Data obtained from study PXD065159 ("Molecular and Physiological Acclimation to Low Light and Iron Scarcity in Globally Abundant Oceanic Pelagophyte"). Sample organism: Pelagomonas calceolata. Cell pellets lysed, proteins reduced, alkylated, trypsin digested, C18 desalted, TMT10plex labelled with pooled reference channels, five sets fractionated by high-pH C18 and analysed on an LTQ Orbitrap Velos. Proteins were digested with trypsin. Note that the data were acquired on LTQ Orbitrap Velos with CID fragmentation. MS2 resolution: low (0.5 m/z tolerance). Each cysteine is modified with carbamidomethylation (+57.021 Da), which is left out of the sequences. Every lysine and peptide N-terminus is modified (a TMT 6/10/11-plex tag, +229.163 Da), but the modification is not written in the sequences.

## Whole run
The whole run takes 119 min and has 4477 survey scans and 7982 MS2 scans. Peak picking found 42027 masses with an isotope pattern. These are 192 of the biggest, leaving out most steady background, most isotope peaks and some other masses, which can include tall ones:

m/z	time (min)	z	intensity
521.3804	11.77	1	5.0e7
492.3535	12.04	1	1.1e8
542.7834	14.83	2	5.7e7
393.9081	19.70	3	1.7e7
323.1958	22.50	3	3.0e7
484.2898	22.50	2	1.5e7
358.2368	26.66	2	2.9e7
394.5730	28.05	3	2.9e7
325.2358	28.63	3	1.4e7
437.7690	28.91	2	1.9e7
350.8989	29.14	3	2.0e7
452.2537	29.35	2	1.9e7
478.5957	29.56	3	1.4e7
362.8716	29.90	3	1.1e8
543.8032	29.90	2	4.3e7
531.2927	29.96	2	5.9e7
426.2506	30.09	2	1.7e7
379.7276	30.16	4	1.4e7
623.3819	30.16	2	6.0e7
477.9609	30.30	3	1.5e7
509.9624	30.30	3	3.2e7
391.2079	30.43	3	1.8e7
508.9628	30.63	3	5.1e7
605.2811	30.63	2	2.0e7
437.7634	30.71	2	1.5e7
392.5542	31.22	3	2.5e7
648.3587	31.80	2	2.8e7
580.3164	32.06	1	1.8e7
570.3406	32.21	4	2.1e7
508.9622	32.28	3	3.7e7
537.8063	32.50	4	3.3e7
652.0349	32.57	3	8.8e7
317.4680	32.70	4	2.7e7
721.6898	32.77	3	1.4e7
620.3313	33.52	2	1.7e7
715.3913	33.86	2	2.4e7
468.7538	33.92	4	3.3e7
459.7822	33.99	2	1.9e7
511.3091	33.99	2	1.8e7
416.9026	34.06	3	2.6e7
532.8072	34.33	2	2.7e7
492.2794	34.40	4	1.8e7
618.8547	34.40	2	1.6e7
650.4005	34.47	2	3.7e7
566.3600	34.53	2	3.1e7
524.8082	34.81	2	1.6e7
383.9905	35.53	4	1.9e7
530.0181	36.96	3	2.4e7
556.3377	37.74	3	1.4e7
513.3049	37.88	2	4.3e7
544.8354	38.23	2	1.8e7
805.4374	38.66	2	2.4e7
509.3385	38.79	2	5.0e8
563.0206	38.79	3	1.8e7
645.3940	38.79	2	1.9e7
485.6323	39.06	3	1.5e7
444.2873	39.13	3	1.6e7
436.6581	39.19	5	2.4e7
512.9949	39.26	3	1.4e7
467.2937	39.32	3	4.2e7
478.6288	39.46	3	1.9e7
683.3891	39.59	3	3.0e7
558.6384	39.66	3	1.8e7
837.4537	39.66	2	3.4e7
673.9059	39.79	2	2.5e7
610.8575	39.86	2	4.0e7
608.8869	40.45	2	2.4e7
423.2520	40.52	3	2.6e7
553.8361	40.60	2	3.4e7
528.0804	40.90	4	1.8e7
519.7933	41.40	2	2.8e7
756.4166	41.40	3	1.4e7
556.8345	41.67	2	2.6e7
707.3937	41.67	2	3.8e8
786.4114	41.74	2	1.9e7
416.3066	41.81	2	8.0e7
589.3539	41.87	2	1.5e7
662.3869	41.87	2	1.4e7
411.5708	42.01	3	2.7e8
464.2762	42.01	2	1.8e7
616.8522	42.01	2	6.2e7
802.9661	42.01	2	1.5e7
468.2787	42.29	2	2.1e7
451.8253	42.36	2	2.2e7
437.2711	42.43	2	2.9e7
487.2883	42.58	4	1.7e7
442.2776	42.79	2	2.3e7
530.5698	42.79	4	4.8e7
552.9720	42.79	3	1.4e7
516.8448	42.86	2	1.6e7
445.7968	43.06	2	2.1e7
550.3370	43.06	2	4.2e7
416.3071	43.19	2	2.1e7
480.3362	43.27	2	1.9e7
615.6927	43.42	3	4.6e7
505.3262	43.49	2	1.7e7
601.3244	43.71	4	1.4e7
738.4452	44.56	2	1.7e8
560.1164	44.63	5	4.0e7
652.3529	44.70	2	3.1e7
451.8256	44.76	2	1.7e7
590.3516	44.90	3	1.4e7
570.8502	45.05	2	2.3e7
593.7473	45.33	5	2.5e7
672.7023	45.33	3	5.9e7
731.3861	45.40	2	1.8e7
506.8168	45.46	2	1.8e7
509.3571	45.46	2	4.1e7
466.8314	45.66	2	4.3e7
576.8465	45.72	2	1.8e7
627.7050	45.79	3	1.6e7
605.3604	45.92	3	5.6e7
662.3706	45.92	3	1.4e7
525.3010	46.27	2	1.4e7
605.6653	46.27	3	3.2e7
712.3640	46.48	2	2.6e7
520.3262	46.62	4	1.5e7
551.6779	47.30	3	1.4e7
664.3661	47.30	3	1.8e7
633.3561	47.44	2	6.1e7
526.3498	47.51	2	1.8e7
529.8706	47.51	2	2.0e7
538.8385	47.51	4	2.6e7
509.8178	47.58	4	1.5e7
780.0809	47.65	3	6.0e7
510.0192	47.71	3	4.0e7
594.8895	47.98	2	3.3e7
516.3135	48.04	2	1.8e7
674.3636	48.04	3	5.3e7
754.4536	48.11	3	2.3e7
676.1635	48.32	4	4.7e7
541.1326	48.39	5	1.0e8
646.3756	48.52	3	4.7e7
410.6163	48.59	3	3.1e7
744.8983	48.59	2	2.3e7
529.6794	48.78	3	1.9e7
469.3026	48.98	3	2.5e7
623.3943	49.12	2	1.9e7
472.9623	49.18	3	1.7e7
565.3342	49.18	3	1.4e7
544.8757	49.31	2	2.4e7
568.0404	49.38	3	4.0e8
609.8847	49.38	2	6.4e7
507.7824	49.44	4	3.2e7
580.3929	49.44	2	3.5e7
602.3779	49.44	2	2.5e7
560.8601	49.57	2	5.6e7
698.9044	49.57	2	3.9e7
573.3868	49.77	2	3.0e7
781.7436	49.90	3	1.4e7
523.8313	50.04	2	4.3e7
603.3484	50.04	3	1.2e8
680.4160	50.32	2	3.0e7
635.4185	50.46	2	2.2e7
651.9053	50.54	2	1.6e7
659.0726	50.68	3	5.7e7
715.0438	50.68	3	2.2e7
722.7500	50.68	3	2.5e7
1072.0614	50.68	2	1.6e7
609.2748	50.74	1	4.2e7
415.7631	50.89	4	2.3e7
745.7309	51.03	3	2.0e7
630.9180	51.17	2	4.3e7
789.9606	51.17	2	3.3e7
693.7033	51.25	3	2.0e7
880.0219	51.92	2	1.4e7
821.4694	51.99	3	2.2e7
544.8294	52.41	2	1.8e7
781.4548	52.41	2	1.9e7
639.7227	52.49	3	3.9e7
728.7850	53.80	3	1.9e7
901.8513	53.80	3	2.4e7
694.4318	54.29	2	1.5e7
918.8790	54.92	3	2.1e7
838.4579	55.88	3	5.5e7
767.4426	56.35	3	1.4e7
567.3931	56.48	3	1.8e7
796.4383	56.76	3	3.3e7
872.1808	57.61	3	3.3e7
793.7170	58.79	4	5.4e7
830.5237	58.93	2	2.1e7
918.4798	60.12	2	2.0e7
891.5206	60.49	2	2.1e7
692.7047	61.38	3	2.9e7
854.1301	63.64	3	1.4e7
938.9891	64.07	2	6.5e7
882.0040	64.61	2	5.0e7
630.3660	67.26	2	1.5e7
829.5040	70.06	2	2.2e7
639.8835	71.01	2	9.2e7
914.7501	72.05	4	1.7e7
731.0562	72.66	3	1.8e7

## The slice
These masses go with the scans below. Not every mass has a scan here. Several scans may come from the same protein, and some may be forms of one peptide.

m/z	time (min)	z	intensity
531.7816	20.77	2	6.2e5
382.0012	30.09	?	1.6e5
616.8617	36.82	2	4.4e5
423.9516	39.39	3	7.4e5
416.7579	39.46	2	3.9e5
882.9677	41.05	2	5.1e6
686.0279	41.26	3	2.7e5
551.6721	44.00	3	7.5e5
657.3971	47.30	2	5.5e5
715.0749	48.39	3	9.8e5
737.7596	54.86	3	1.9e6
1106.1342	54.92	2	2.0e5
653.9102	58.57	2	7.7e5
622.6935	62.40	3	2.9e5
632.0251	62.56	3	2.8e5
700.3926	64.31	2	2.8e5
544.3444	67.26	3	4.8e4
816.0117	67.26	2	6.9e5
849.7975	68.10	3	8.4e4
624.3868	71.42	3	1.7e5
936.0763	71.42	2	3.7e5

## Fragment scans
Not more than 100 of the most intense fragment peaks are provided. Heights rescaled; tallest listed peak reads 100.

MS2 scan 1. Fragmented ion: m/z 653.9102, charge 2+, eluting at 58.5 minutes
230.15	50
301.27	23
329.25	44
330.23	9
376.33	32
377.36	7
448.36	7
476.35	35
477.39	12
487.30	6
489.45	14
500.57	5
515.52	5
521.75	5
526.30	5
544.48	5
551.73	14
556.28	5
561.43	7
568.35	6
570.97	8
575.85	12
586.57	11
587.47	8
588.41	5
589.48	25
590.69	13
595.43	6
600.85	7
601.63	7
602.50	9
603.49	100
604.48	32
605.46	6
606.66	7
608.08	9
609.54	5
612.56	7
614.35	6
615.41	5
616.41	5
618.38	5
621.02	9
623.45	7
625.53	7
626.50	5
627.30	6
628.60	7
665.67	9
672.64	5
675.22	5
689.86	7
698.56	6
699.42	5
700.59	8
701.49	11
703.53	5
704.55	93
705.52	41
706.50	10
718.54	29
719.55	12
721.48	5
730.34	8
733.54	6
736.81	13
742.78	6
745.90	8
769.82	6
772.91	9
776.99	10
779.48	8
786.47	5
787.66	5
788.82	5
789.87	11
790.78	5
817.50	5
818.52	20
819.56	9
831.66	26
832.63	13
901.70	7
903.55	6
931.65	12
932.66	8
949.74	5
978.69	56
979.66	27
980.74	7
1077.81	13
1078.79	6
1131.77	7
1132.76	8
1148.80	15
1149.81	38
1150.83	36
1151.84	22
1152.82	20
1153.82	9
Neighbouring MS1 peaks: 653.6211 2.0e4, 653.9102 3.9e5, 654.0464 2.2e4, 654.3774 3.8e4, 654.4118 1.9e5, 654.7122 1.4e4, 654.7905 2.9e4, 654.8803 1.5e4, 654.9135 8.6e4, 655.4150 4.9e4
Peptide: VFLDNLK
Assignment confidence: confident
Ion assignments:
* 603.49 = y3+
* 704.55 = b4+
* 978.69 = y6+
* 329.25 = b1+
* 705.52 = b4+ isotope
* 476.35 = b2+
* 376.33 = y1+
* 604.48 = y3+ isotope
* 718.54 = y4+
* 979.66 = y6+ isotope
* 831.66 = y5+
* 589.48 = b3+
* 301.27 = a1+
* 818.52 = b5+
* 489.45 = y2+
* 832.63 = y5+ isotope
* 931.65 = b6+
* 719.55 = y4+ isotope
* 477.39 = b2+ isotope
* 701.49 = y4-NH3+
* 819.56 = b5+ isotope
* 700.59 = y4-H2O+
* 932.66 = b6+ isotope
* 561.43 = a3+
* 448.36 = a2+
* 377.36 = y1+ isotope

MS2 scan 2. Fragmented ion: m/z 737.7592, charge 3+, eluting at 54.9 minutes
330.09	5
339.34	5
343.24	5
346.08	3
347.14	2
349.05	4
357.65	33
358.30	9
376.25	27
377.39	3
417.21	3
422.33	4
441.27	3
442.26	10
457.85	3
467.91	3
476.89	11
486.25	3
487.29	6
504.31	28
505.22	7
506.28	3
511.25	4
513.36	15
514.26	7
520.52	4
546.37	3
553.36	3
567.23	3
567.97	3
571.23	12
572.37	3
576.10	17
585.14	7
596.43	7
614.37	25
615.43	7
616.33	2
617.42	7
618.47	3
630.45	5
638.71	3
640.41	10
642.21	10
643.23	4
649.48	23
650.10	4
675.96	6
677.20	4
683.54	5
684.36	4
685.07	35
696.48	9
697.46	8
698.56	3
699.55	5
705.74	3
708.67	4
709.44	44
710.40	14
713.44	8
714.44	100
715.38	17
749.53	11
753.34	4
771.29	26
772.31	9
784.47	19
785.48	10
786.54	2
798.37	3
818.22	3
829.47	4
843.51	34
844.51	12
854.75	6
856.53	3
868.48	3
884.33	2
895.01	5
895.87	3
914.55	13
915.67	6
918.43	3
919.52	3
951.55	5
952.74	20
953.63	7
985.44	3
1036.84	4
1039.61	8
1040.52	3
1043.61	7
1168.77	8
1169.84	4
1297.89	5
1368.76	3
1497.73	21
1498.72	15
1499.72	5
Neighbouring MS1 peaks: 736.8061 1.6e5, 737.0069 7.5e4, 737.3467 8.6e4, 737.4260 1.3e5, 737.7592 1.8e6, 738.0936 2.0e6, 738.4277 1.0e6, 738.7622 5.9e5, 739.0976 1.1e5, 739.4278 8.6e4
Peptide: LVATIGPASEEAEPLQK
Assignment confidence: confident
Ion assignments:
* 714.44 = y4+
* 709.44 = b5-H2O+
* 685.07 = b12++
* 843.51 = y5+
* 357.65 = y4++
* 504.31 = y2+
* 376.25 = y1+
* 614.37 = b4+
* 649.48 = b11++
* 1497.73 = b13+
* 784.47 = b6+
* 576.10 = b10-H2O++
* 715.38 = y4+ isotope
* 513.36 = b3+
* 1498.72 = b13+ isotope
* 710.40 = b5-H2O+ isotope
* 914.55 = y6+
* 844.51 = y5+ isotope
* 476.89 = b8++
* 749.53 = b13++
* 442.26 = b2+
* 640.41 = b11-H2O++
* 785.48 = b6+ isotope
* 696.48 = y4-H2O+
* 1039.61 = b9+
* 1168.77 = b10+
* 615.43 = b4+ isotope
* 617.42 = y3+
* 514.26 = b3+ isotope
* 505.22 = y2+ isotope
* 1043.61 = y7+
* 487.29 = y2-NH3+
* 915.67 = y6+ isotope
* 630.45 = y9++
* 343.24 = b1+
* 1169.84 = b10+ isotope
* 618.47 = y3+ isotope
* 918.43 = b16++
* 1040.52 = b9+ isotope
* 377.39 = y1+ isotope
* 1368.76 = b12+
* 486.25 = y2-H2O+

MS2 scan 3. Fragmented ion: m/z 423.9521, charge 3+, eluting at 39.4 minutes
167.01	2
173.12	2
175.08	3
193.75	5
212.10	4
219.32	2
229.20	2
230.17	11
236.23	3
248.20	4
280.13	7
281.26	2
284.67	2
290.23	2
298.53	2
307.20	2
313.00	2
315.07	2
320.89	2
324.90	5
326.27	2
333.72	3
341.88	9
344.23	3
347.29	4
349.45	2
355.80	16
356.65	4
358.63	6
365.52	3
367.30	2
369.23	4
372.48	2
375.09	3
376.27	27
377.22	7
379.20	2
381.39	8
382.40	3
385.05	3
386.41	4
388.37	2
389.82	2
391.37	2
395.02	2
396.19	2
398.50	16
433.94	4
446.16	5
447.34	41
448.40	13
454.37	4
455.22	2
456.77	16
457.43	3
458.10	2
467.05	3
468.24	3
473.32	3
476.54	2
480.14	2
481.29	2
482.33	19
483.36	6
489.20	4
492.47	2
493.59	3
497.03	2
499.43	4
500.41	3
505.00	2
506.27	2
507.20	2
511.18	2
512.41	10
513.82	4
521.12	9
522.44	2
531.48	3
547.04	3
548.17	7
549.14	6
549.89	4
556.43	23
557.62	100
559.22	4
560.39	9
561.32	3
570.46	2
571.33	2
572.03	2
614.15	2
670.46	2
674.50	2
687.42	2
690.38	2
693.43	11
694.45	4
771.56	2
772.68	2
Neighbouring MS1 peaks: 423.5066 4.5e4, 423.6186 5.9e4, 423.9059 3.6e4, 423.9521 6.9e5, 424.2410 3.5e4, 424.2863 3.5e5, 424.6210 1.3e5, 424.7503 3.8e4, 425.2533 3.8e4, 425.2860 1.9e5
Peptide: RLPNIAK
Assignment confidence: confident
Ion assignments:
* 447.34 = y2+
* 376.27 = y1+
* 482.33 = b2-NH3+
* 355.80 = b4++
* 448.40 = y2+ isotope
* 693.43 = b4-NH3+
* 560.39 = y3+
* 377.22 = y1+ isotope
* 483.36 = b2-NH3+ isotope
* 499.43 = b2+
* 694.45 = b4-NH3+ isotope
* 561.32 = y3+ isotope
* 771.56 = y5+
* 674.50 = y4+

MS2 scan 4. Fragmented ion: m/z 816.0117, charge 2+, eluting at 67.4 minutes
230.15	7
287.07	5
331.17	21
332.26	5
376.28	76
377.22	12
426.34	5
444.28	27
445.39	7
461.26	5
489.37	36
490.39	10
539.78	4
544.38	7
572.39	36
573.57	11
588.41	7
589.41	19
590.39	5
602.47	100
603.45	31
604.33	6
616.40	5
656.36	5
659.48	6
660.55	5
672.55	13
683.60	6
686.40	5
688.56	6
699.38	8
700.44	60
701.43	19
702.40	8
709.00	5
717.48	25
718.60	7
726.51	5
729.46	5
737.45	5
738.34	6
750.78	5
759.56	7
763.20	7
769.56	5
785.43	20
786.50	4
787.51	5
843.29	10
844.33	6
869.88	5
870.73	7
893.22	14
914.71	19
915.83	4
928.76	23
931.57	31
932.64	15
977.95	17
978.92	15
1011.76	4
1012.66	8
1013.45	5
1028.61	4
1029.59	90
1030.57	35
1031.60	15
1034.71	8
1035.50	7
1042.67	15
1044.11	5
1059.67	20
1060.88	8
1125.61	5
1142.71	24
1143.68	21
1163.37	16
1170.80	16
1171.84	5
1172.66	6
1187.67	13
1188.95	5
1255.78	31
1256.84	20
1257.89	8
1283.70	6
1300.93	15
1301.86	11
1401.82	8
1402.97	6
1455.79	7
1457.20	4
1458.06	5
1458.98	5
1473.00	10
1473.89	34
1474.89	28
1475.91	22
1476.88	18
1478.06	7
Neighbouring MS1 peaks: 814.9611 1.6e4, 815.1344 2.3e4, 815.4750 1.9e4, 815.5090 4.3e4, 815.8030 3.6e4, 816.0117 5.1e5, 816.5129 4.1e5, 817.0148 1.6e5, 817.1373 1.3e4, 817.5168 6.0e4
Peptide: TLQQLTDLIK
Assignment confidence: confident
Ion assignments:
* 602.47 = y3+
* 1029.59 = b7+
* 376.28 = y1+
* 700.44 = b4+
* 572.39 = b3+
* 489.37 = y2+
* 1030.57 = b7+ isotope
* 931.57 = y6+
* 1255.78 = b9+
* 603.45 = y3+ isotope
* 444.28 = b2+
* 717.48 = y4+
* 1142.71 = b8+
* 331.17 = b1+
* 1143.68 = b8+ isotope
* 1256.84 = b9+ isotope
* 1059.67 = y7+
* 701.43 = b4+ isotope
* 932.64 = y6+ isotope
* 1042.67 = y7-NH3+
* 1300.93 = y9+
* 1187.67 = y8+
* 377.22 = y1+ isotope
* 1301.86 = y9+ isotope
* 573.57 = b3+ isotope
* 490.39 = y2+ isotope
* 699.38 = y4-H2O+
* 445.39 = b2+ isotope
* 718.60 = y4+ isotope
* 544.38 = a3+
* 1283.70 = y9-NH3+
* 426.34 = b2-H2O+
* 1125.61 = b8-NH3+

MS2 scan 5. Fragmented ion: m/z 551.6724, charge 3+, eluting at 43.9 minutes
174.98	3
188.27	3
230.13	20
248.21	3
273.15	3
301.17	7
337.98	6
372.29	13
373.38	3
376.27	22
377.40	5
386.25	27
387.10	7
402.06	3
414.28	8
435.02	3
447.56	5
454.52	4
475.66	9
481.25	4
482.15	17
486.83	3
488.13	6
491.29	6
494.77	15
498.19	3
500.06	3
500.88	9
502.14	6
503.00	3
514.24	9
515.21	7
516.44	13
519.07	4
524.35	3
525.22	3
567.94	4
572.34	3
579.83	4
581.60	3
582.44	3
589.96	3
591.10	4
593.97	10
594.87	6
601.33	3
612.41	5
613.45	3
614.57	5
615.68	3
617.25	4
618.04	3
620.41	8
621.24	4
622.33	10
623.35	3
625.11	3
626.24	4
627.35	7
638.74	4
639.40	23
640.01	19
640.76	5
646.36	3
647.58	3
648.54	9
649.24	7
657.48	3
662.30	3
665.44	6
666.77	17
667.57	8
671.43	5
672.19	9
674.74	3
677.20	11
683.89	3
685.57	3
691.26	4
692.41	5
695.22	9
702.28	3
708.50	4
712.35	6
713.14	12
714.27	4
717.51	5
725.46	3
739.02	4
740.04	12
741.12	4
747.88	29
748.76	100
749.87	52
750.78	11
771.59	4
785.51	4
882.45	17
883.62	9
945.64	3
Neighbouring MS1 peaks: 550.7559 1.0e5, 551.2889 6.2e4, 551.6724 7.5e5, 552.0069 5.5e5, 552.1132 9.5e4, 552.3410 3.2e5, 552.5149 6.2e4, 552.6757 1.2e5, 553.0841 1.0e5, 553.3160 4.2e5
Peptide: ALKPYMDK
Assignment confidence: probable
Ion assignments:
* 386.25 = a2+ or b3++
* 639.40 = b7++
* 376.27 = y1+
* 882.45 = y5+
* 516.44 = b5++
* 677.20 = y7++
* 622.33 = y3+
* 883.62 = y5+ isotope
* 414.28 = b2+
* 301.17 = b1+
* 491.29 = y2+
* 377.40 = y1+ isotope
* 771.59 = b3+
* 785.51 = y4+
* 623.35 = y3+ isotope

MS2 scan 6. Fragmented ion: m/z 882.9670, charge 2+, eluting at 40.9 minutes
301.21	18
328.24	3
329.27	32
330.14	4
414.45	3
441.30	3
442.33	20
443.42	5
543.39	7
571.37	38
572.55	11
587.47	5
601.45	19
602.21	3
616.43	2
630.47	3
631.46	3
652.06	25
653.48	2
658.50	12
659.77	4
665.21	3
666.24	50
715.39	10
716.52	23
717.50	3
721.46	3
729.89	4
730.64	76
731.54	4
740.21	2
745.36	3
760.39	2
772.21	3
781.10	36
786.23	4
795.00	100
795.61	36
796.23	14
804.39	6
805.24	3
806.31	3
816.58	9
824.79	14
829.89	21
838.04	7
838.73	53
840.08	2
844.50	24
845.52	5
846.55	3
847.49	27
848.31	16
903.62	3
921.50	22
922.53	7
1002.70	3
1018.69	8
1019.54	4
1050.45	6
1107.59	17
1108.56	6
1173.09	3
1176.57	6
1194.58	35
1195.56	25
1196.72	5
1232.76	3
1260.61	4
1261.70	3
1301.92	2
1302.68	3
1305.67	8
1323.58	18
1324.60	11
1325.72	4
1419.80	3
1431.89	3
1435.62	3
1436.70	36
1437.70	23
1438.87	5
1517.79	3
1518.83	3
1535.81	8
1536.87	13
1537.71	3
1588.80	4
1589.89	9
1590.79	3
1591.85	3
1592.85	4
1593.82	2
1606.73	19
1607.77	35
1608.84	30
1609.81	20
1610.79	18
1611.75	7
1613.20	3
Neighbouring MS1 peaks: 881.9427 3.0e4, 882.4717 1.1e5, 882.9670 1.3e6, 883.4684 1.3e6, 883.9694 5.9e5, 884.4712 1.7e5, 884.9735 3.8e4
Peptide: VLESGEKEEESA
Assignment confidence: confident
Ion assignments:
* 795.00 = b10++
* 730.64 = b9++
* 838.73 = b11++
* 666.24 = b8++
* 571.37 = b3+
* 1436.70 = y11+
* 1194.58 = y9+
* 329.27 = b1+
* 1195.56 = y9+ isotope
* 844.50 = b6+
* 1437.70 = y11+ isotope
* 921.50 = y6+
* 442.33 = b2+
* 601.45 = b7++
* 301.21 = a1+
* 1323.58 = y10+
* 1107.59 = y8+
* 658.50 = b4+
* 572.55 = b3+ isotope
* 1324.60 = y10+ isotope
* 715.39 = b5+
* 1305.67 = y10-H2O+
* 922.53 = y6+ isotope
* 543.39 = a3+
* 1108.56 = y8+ isotope
* 1176.57 = y9-H2O+
* 1050.45 = y7+
* 845.52 = b6+ isotope
* 443.42 = b2+ isotope
* 1588.80 = b10+
* 414.45 = a2+
* 630.47 = a4+

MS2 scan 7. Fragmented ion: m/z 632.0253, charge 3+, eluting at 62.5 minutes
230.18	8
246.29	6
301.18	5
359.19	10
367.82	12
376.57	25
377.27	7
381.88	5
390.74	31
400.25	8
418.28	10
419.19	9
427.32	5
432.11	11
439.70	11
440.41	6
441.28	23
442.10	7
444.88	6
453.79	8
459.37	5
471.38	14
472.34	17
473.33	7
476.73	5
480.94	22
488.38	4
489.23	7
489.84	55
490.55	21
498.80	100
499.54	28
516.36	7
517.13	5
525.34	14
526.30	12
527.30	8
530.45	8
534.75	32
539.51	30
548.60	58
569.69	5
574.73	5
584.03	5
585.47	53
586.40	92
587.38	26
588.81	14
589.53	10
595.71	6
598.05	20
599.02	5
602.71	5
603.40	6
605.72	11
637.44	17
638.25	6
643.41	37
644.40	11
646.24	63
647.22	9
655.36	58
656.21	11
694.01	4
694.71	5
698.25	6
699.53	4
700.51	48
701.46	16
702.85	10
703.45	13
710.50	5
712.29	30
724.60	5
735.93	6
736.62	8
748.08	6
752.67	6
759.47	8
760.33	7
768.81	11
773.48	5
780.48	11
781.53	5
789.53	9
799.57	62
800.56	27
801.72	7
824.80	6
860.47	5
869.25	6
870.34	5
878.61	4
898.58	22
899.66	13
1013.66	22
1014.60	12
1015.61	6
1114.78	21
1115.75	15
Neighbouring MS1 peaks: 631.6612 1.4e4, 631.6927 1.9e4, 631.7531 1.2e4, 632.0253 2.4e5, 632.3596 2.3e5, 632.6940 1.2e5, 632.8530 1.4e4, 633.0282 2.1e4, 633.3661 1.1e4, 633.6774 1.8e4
Peptide: AVAN[+0.9840]GHTDVVDLLLAR
Assignment confidence: confident
Ion assignments:
* 498.80 = b8++
* 586.40 = b4+
* 799.57 = y7+
* 548.60 = b9++
* 655.36 = b11++ or y12++
* 489.84 = b8-H2O++
* 585.47 = y5+
* 700.51 = y6+
* 643.41 = b5+
* 390.74 = b6++
* 712.29 = y13++ or b12++
* 539.51 = b9-H2O++
* 800.56 = y7+ isotope
* 587.38 = b4+ isotope
* 1013.66 = y9+
* 898.58 = y8+
* 1114.78 = y10+
* 598.05 = b10++
* 472.34 = y4+
* 701.46 = y6+ isotope
* 1115.75 = y10+ isotope
* 471.38 = b3+
* 899.66 = y8+ isotope
* 1014.60 = y9+ isotope
* 780.48 = b6+
* 768.81 = b13++
* 644.40 = b5+ isotope
* 359.19 = y3+
* 418.28 = y11+++
* 759.47 = b13-H2O++
* 473.33 = y4+ isotope
* 246.29 = y2+
* 748.08 = y14++
* 301.18 = b1+

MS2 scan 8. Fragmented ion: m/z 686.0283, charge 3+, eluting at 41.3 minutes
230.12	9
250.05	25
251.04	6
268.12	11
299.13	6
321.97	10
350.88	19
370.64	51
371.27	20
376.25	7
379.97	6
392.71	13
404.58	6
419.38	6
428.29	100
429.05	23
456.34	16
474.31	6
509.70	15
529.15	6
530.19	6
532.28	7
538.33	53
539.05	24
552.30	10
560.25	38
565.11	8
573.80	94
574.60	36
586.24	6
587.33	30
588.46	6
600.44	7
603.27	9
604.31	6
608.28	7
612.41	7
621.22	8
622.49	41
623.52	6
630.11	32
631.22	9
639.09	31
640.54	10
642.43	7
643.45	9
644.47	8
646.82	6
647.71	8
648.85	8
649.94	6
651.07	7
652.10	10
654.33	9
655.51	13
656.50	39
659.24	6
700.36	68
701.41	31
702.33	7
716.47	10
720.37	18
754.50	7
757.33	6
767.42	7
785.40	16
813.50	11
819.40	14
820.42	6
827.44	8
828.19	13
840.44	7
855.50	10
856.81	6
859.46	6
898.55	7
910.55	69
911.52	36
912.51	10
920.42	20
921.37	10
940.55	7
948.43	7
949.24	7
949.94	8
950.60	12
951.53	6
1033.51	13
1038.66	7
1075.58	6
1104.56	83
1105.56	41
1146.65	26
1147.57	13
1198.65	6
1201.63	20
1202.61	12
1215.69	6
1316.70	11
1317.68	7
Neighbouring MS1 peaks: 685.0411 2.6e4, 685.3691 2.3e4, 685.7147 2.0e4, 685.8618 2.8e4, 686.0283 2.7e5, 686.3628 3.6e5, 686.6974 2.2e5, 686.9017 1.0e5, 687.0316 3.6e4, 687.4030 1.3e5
Peptide: RPAADDYGAPLPAEVER
Assignment confidence: confident
Ion assignments:
* 428.29 = b6++
* 573.80 = b9++
* 910.55 = y8+
* 700.36 = y6+
* 538.33 = b8++
* 370.64 = b5++
* 622.49 = b10++
* 911.52 = y8+ isotope
* 701.41 = y6+ isotope
* 1146.65 = b9+
* 1201.63 = y11+
* 350.88 = y6++
* 509.70 = b7++
* 1147.57 = b9+ isotope
* 1202.61 = y11+ isotope
* 813.50 = y7+
* 1316.70 = y12+
* 716.47 = y13++
* 855.50 = b6+
* 603.27 = y5+
* 532.28 = y4+
* 1038.66 = y10+
* 1317.68 = y12+ isotope
* 1075.58 = b8+

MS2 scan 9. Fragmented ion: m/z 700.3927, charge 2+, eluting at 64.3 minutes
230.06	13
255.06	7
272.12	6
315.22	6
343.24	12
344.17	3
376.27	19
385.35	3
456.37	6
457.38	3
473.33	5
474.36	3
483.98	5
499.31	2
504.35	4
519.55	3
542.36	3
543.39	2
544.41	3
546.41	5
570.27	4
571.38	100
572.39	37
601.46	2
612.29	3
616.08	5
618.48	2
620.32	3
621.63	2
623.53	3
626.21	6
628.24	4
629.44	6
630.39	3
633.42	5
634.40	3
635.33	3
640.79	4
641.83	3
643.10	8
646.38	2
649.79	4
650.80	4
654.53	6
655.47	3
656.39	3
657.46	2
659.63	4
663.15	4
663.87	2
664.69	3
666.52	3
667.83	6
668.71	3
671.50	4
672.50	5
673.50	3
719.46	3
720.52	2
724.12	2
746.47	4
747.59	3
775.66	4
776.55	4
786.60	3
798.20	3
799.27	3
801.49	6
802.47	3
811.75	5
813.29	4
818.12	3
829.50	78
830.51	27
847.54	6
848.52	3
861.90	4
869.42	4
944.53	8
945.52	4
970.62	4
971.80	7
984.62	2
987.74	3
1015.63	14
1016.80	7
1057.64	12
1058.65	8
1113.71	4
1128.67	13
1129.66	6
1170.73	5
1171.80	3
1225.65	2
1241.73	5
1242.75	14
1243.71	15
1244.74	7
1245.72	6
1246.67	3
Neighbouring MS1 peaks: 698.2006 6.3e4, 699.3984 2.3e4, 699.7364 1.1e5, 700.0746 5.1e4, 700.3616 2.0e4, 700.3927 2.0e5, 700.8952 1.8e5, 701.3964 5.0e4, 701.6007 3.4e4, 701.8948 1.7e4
Peptide: LLDEEWLPR
Assignment confidence: confident
Ion assignments:
* 571.38 = y4+ or b3+
* 829.50 = y6+
* 830.51 = y6+ isotope
* 1015.63 = b6+
* 1128.67 = b7+
* 1057.64 = y8+
* 343.24 = b1+
* 1058.65 = y8+ isotope
* 944.53 = y7+
* 1016.80 = b6+ isotope
* 456.37 = b2+
* 1129.66 = b7+ isotope
* 315.22 = a1+
* 272.12 = y2+
* 945.52 = y7+ isotope
* 385.35 = y3+
* 457.38 = b2+ isotope
* 1225.65 = b8+

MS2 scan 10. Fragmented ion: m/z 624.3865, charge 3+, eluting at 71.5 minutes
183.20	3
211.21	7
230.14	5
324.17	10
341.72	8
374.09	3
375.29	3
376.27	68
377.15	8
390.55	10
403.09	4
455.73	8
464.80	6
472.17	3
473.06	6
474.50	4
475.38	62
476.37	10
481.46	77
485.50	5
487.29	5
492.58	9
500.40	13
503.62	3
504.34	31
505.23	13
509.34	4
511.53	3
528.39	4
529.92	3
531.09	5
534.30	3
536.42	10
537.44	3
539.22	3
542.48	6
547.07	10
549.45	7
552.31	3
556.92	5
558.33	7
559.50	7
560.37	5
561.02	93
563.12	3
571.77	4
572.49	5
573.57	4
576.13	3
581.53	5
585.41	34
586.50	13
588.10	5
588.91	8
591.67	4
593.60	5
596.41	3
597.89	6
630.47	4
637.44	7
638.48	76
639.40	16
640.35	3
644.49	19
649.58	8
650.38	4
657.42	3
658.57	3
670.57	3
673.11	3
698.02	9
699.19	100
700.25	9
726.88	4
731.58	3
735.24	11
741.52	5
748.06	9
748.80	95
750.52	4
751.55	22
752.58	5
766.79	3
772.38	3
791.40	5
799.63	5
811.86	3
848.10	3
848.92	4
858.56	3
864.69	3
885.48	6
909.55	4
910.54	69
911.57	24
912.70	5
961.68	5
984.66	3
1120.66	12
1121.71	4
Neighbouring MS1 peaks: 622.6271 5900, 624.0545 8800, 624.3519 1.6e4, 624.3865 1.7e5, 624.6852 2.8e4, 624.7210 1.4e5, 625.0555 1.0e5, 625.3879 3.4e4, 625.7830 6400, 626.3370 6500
Peptide: ELLPPMPIIYVK
Assignment confidence: confident
Ion assignments:
* 699.19 = b10++
* 748.80 = b11++
* 561.02 = b8++
* 481.46 = y6++
* 638.48 = y3+
* 910.54 = b6+
* 376.27 = y1+
* 475.38 = y2+
* 585.41 = b3+
* 504.34 = b7++
* 911.57 = b6+ isotope
* 751.55 = y4+
* 639.40 = y3+ isotope
* 586.50 = b3+ isotope
* 1120.66 = b8+
* 476.37 = y2+ isotope
* 547.07 = y7++
* 341.72 = b4++
* 377.15 = y1+ isotope
* 961.68 = y6+
* 752.58 = y4+ isotope
* 1121.71 = b8+ isotope
* 864.69 = y5+

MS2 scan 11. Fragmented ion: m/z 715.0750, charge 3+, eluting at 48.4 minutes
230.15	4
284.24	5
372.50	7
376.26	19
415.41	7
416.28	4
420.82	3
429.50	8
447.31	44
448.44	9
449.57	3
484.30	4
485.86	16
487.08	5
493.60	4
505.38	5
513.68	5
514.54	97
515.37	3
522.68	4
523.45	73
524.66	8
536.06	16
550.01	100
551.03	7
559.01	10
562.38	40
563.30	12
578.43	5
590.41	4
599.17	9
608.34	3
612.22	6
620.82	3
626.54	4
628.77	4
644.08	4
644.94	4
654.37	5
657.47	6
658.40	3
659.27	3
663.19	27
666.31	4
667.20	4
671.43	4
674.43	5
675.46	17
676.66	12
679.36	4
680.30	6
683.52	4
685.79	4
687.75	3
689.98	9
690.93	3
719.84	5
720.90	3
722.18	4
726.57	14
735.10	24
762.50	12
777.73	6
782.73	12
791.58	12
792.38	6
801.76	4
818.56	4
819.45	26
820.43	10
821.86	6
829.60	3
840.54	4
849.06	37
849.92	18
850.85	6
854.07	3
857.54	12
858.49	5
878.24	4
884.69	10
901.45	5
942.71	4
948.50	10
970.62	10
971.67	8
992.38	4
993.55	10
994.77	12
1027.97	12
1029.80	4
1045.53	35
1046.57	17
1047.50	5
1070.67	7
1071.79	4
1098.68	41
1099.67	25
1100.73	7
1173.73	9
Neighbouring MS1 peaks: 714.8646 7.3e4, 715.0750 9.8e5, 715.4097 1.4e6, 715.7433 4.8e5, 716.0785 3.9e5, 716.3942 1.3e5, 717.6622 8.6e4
Peptide: RAAESILGAPEGSLDAK
Assignment confidence: confident
Ion assignments:
* 550.01 = b9++
* 514.54 = b8++
* 523.45 = y8++
* 447.31 = y2+
* 1098.68 = b9+
* 562.38 = y3+
* 849.06 = b15++
* 1045.53 = y8+
* 663.19 = b11++
* 819.45 = y6+
* 1099.67 = b9+ isotope
* 735.10 = b13++ or y13-H2O++
* 376.26 = y1+
* 1046.57 = y8+ isotope
* 675.46 = y4+
* 485.86 = b7++
* 857.54 = b6+
* 791.58 = b14++
* 762.50 = y5+
* 563.30 = y3+ isotope
* 884.69 = b16++
* 948.50 = y7+
* 970.62 = b7+
* 820.43 = y6+ isotope
* 559.01 = y9++
* 1173.73 = y10+
* 448.44 = y2+ isotope
* 429.50 = b6++
* 858.49 = b6+ isotope
* 644.08 = y11++

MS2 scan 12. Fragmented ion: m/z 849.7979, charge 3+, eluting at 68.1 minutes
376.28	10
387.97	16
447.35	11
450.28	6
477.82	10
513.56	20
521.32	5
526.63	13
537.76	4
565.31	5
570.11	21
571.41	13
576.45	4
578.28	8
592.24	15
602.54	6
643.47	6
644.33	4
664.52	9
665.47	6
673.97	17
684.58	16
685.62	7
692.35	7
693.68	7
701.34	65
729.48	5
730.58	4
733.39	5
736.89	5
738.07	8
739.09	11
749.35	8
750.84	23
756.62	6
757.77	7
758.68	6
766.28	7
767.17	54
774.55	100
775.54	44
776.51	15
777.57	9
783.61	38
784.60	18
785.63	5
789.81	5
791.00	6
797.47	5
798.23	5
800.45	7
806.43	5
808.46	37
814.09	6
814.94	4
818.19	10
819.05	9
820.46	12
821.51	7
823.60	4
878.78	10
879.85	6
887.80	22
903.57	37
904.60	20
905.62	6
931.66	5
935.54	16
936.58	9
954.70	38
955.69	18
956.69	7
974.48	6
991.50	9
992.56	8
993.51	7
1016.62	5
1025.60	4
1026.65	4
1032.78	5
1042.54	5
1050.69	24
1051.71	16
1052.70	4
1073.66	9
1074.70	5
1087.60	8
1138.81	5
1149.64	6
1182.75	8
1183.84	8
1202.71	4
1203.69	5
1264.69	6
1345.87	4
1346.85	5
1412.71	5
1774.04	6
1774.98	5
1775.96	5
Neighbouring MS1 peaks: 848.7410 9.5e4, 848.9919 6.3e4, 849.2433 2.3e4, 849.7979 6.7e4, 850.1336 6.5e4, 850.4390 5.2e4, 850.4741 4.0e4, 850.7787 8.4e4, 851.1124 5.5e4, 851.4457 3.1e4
Peptide: DILLVGNPMYEGLEPTEAK
Assignment confidence: confident
Ion assignments:
* 774.55 = y5+
* 775.54 = y5+ isotope
* 954.70 = b7+
* 783.61 = b5+
* 903.57 = y6+
* 887.80 = b14++
* 904.60 = y6+ isotope
* 955.69 = b7+ isotope
* 784.60 = b5+ isotope
* 684.58 = b4+
* 387.97 = y5++
* 592.24 = b9++
* 526.63 = b8++
* 571.41 = b3+
* 447.35 = y2+
* 376.28 = y1+
* 878.78 = b14-H2O++
* 664.52 = b10-H2O++
* 1073.66 = y8+
* 1182.75 = b9+
* 738.07 = b11++
* 1183.84 = b9+ isotope
* 685.62 = b4+ isotope
* 1774.04 = b14+
* 756.62 = y5-H2O+
* 1074.70 = y8+ isotope
* 1774.98 = b14+ isotope
* 797.47 = y12++
* 1016.62 = y7+
* 576.45 = y3+
* 1202.71 = y9+
* 1345.87 = b10+

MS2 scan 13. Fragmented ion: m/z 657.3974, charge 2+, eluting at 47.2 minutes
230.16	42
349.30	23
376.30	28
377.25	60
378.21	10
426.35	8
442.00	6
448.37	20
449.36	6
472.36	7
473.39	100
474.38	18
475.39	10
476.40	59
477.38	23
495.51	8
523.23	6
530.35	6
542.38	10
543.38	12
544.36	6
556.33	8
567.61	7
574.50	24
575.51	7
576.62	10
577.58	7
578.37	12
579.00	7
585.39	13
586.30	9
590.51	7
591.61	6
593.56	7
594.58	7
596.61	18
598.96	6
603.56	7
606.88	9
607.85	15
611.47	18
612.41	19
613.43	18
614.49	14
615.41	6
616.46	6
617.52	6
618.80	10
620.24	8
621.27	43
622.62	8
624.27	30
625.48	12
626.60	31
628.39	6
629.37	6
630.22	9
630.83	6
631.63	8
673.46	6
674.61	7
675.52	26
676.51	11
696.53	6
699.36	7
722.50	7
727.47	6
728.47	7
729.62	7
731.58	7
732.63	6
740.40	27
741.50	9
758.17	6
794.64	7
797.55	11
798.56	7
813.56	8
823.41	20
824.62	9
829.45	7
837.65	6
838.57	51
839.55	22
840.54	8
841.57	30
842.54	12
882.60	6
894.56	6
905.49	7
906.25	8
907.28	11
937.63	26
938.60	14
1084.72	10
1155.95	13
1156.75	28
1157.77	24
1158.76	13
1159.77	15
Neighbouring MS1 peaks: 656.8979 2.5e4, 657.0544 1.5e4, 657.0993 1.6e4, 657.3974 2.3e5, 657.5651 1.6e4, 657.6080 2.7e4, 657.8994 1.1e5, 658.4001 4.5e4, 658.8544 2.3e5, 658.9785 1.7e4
Peptide: FVYTTPK
Assignment confidence: confident
Ion assignments:
* 473.39 = y2+
* 377.25 = b1+
* 476.40 = b2+
* 838.57 = y5+
* 841.57 = b5+
* 376.30 = y1+
* 740.40 = b4+
* 937.63 = y6+
* 675.52 = y4+
* 574.50 = y3+
* 477.38 = b2+ isotope
* 349.30 = a1+
* 839.55 = y5+ isotope
* 448.37 = a2+
* 611.47 = a3+
* 474.38 = y2+ isotope
* 842.54 = b5+ isotope
* 676.51 = y4+ isotope
* 378.21 = b1+ isotope
* 741.50 = b4+ isotope
* 813.56 = a5+
* 575.51 = y3+ isotope
* 722.50 = b4-H2O+

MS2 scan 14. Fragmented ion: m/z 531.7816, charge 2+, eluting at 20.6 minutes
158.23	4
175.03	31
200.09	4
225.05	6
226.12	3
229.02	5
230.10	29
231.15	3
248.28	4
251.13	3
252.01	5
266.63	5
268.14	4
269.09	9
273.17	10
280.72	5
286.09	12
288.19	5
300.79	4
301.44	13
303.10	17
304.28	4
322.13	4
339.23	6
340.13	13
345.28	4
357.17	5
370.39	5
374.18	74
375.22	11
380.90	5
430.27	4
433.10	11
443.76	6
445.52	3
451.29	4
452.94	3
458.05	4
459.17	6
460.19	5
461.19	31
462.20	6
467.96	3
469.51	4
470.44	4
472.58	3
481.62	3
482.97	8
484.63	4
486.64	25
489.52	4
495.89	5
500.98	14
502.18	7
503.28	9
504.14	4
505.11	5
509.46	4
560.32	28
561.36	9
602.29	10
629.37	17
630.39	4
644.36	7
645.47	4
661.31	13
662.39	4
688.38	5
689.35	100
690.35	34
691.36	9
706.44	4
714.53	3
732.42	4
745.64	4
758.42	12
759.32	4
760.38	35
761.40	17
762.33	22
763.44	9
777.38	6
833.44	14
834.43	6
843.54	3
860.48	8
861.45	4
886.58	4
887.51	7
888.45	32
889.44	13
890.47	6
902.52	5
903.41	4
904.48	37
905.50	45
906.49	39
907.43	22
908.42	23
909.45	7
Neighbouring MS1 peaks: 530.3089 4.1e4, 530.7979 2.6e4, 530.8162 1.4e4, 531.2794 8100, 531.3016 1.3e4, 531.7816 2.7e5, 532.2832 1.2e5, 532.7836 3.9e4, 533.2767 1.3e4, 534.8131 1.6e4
Peptide: ACVEAQR
Assignment confidence: confident
Ion assignments:
* 689.35 = b4+
* 374.18 = y3+
* 760.38 = b5+
* 690.35 = b4+ isotope
* 888.45 = b6+
* 175.03 = y1+
* 461.19 = b2+
* 560.32 = b3+
* 762.33 = y6+
* 303.10 = y2+
* 761.40 = b5+ isotope
* 661.31 = a4+
* 889.44 = b6+ isotope
* 286.09 = y2-NH3+
* 375.22 = y3+ isotope
* 433.10 = a2+
* 602.29 = y5+
* 273.17 = a1+
* 763.44 = y6+ isotope
* 561.36 = b3+ isotope
* 503.28 = y4+
* 462.20 = b2+ isotope
* 357.17 = y3-NH3+

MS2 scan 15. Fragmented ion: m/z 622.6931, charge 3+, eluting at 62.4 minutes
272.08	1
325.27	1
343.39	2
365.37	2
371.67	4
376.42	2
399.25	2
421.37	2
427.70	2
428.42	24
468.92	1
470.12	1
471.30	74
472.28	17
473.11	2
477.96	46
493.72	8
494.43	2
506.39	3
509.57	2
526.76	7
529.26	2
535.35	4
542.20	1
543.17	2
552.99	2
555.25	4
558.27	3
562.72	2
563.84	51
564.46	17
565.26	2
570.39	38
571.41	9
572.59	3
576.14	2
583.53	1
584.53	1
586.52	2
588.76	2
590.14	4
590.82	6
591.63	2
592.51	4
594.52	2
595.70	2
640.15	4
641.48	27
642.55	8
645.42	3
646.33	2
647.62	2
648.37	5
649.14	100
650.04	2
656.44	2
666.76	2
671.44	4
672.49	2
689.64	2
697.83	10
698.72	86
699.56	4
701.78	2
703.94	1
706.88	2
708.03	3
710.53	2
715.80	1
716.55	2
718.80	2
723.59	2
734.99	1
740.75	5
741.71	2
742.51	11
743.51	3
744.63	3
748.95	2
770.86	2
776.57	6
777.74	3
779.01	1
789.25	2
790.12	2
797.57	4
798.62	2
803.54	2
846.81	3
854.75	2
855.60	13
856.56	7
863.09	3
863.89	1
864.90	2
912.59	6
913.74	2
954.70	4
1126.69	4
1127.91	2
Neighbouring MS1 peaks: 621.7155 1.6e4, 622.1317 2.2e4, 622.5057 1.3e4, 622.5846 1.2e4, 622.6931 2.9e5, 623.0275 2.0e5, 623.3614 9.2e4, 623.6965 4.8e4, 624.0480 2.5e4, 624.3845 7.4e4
Peptide: AGDVVALVDGVAVPQAR
Assignment confidence: confident
Ion assignments:
* 649.14 = b12++
* 698.72 = b13++
* 471.30 = y4+
* 563.84 = b10++
* 477.96 = b8++
* 570.39 = y5+
* 641.48 = y6+
* 428.42 = b7++
* 472.28 = y4+ isotope
* 855.60 = b7+
* 742.51 = b6+
* 697.83 = y14++
* 571.41 = y5+ isotope
* 642.55 = y6+ isotope
* 856.56 = b7+ isotope
* 912.59 = y9+
* 535.35 = b9++
* 954.70 = b8+
* 797.57 = y8+
* 1126.69 = b10+
* 671.44 = b5+
* 743.51 = b6+ isotope
* 506.39 = y10++
* 798.62 = y8+ isotope
* 913.74 = y9+ isotope
* 672.49 = b5+ isotope

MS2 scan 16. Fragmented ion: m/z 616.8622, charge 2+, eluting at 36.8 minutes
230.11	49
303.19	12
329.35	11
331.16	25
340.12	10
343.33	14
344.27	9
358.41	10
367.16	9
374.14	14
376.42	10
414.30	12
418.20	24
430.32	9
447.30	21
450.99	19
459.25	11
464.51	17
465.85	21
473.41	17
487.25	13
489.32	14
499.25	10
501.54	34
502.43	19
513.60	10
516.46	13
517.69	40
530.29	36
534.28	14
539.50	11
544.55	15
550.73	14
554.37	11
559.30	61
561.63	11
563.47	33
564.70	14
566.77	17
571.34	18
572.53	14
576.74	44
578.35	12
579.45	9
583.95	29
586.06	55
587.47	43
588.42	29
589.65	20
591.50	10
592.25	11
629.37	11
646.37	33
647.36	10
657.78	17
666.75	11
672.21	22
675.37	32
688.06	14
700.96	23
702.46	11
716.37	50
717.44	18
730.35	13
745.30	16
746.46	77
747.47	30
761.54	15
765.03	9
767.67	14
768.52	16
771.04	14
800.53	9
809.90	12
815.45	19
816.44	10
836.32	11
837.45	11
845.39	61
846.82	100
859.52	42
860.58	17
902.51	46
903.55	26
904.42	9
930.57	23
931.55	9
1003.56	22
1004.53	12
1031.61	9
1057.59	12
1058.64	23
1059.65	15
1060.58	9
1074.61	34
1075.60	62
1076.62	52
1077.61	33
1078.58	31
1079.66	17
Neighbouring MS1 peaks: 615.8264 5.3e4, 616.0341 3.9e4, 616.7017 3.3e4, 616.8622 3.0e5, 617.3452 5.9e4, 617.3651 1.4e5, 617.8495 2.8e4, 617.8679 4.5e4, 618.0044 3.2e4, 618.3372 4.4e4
Peptide: TSVSAAIAQR
Assignment confidence: confident
Ion assignments:
* 746.46 = b6+
* 716.37 = y7+
* 902.51 = y9+
* 859.52 = b7+
* 675.37 = b5+
* 747.47 = b6+ isotope
* 903.55 = y9+ isotope
* 331.16 = b1+
* 418.20 = b2+
* 930.57 = b8+
* 1058.64 = b9+
* 815.45 = y8+
* 717.44 = y7+ isotope
* 860.58 = b7+ isotope
* 1059.65 = b9+ isotope
* 489.32 = a3+
* 374.14 = y3+
* 487.25 = y4+
* 303.19 = y2+ or a1+
* 629.37 = y6+
* 816.44 = y8+ isotope
* 499.25 = b3-H2O+
* 931.55 = b8+ isotope

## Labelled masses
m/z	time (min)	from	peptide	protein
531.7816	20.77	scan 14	ACVEAQR	Pyruvate kinase (A0A7S3ZP39)
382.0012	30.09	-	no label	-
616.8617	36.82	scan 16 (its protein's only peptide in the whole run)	TSVSAAIAQR	ArsA/GET3 Anion-transporting ATPase-like domain-containing protein (A0A7S4A6K7) (rests on one peptide)
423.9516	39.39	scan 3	RLPNIAK	Dynein axonemal light chain 1 (A0A8J2SAC6)
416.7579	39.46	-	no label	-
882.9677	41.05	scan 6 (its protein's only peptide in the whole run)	VLESGEKEEESA	Sec-independent protein translocase protein TatA (A0A8J2SN64) (rests on one peptide)
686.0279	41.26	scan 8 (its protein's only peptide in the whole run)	RPAADDYGAPLPAEVER	Uncharacterized protein (A0A7S3ZK36) (rests on one peptide)
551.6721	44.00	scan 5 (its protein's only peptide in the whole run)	ALKPYMDK	Membrane insertase YidC/Oxa/ALB C-terminal domain-containing protein (A0A8J2S8F9) (rests on one peptide)
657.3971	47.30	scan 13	FVYTTPK	Uncharacterized protein (A0A8J2WZL2)
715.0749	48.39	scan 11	RAAESILGAPEGSLDAK	Uncharacterized protein (A0A8J2SFI3)
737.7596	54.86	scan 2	LVATIGPASEEAEPLQK	Pyruvate kinase (A0A7S3ZP39)
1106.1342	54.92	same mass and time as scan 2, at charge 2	LVATIGPASEEAEPLQK	Pyruvate kinase (A0A7S3ZP39)
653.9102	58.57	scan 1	VFLDNLK	Uncharacterized protein (A0A8J2WZL2)
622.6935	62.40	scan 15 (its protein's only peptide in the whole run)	AGDVVALVDGVAVPQAR	MBD domain-containing protein (A0A7S4ECV6) (rests on one peptide)
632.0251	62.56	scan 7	AVAN[+0.9840]GHTDVVDLLLAR	Uncharacterized protein (A0A8J2SFI3)
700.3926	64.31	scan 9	LLDEEWLPR	Uncharacterized protein (A0A8J2WZL2)
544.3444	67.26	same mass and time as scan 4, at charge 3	TLQQLTDLIK	Uncharacterized protein (A0A8J2WZL2)
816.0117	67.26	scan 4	TLQQLTDLIK	Uncharacterized protein (A0A8J2WZL2)
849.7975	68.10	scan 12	DILLVGNPMYEGLEPTEAK	Dynein axonemal light chain 1 (A0A8J2SAC6)
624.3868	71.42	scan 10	ELLPPMPIIYVK	Uncharacterized protein (A0A8J2WZL2)
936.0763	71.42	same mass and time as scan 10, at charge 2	ELLPPMPIIYVK	Uncharacterized protein (A0A8J2WZL2)

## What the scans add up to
- Scans 1, 4, 9, 10 and 13: 5 peptides of Uncharacterized protein (PECAL_3P24740, A0A8J2WZL2). These scans cover residues 792-801, 2107-2113, 2302-2308, 2487-2495 and 3662-3673 of its 3737 residues.
- Scans 2 and 14: 2 peptides of Pyruvate kinase (PCAL00307_LOCUS4936, A0A7S3ZP39). These scans cover residues 33-49 and 403-409 of its 495 residues.
- Scans 3 and 12: 2 peptides of Dynein axonemal light chain 1 (PECAL_1P09490, A0A8J2SAC6). These scans cover residues 141-159 and 165-171 of its 191 residues.
- Scans 7 and 11: 2 peptides of Uncharacterized protein (PECAL_1P32110, A0A8J2SFI3). These scans cover residues 45-60 and 395-411 of its 451 residues.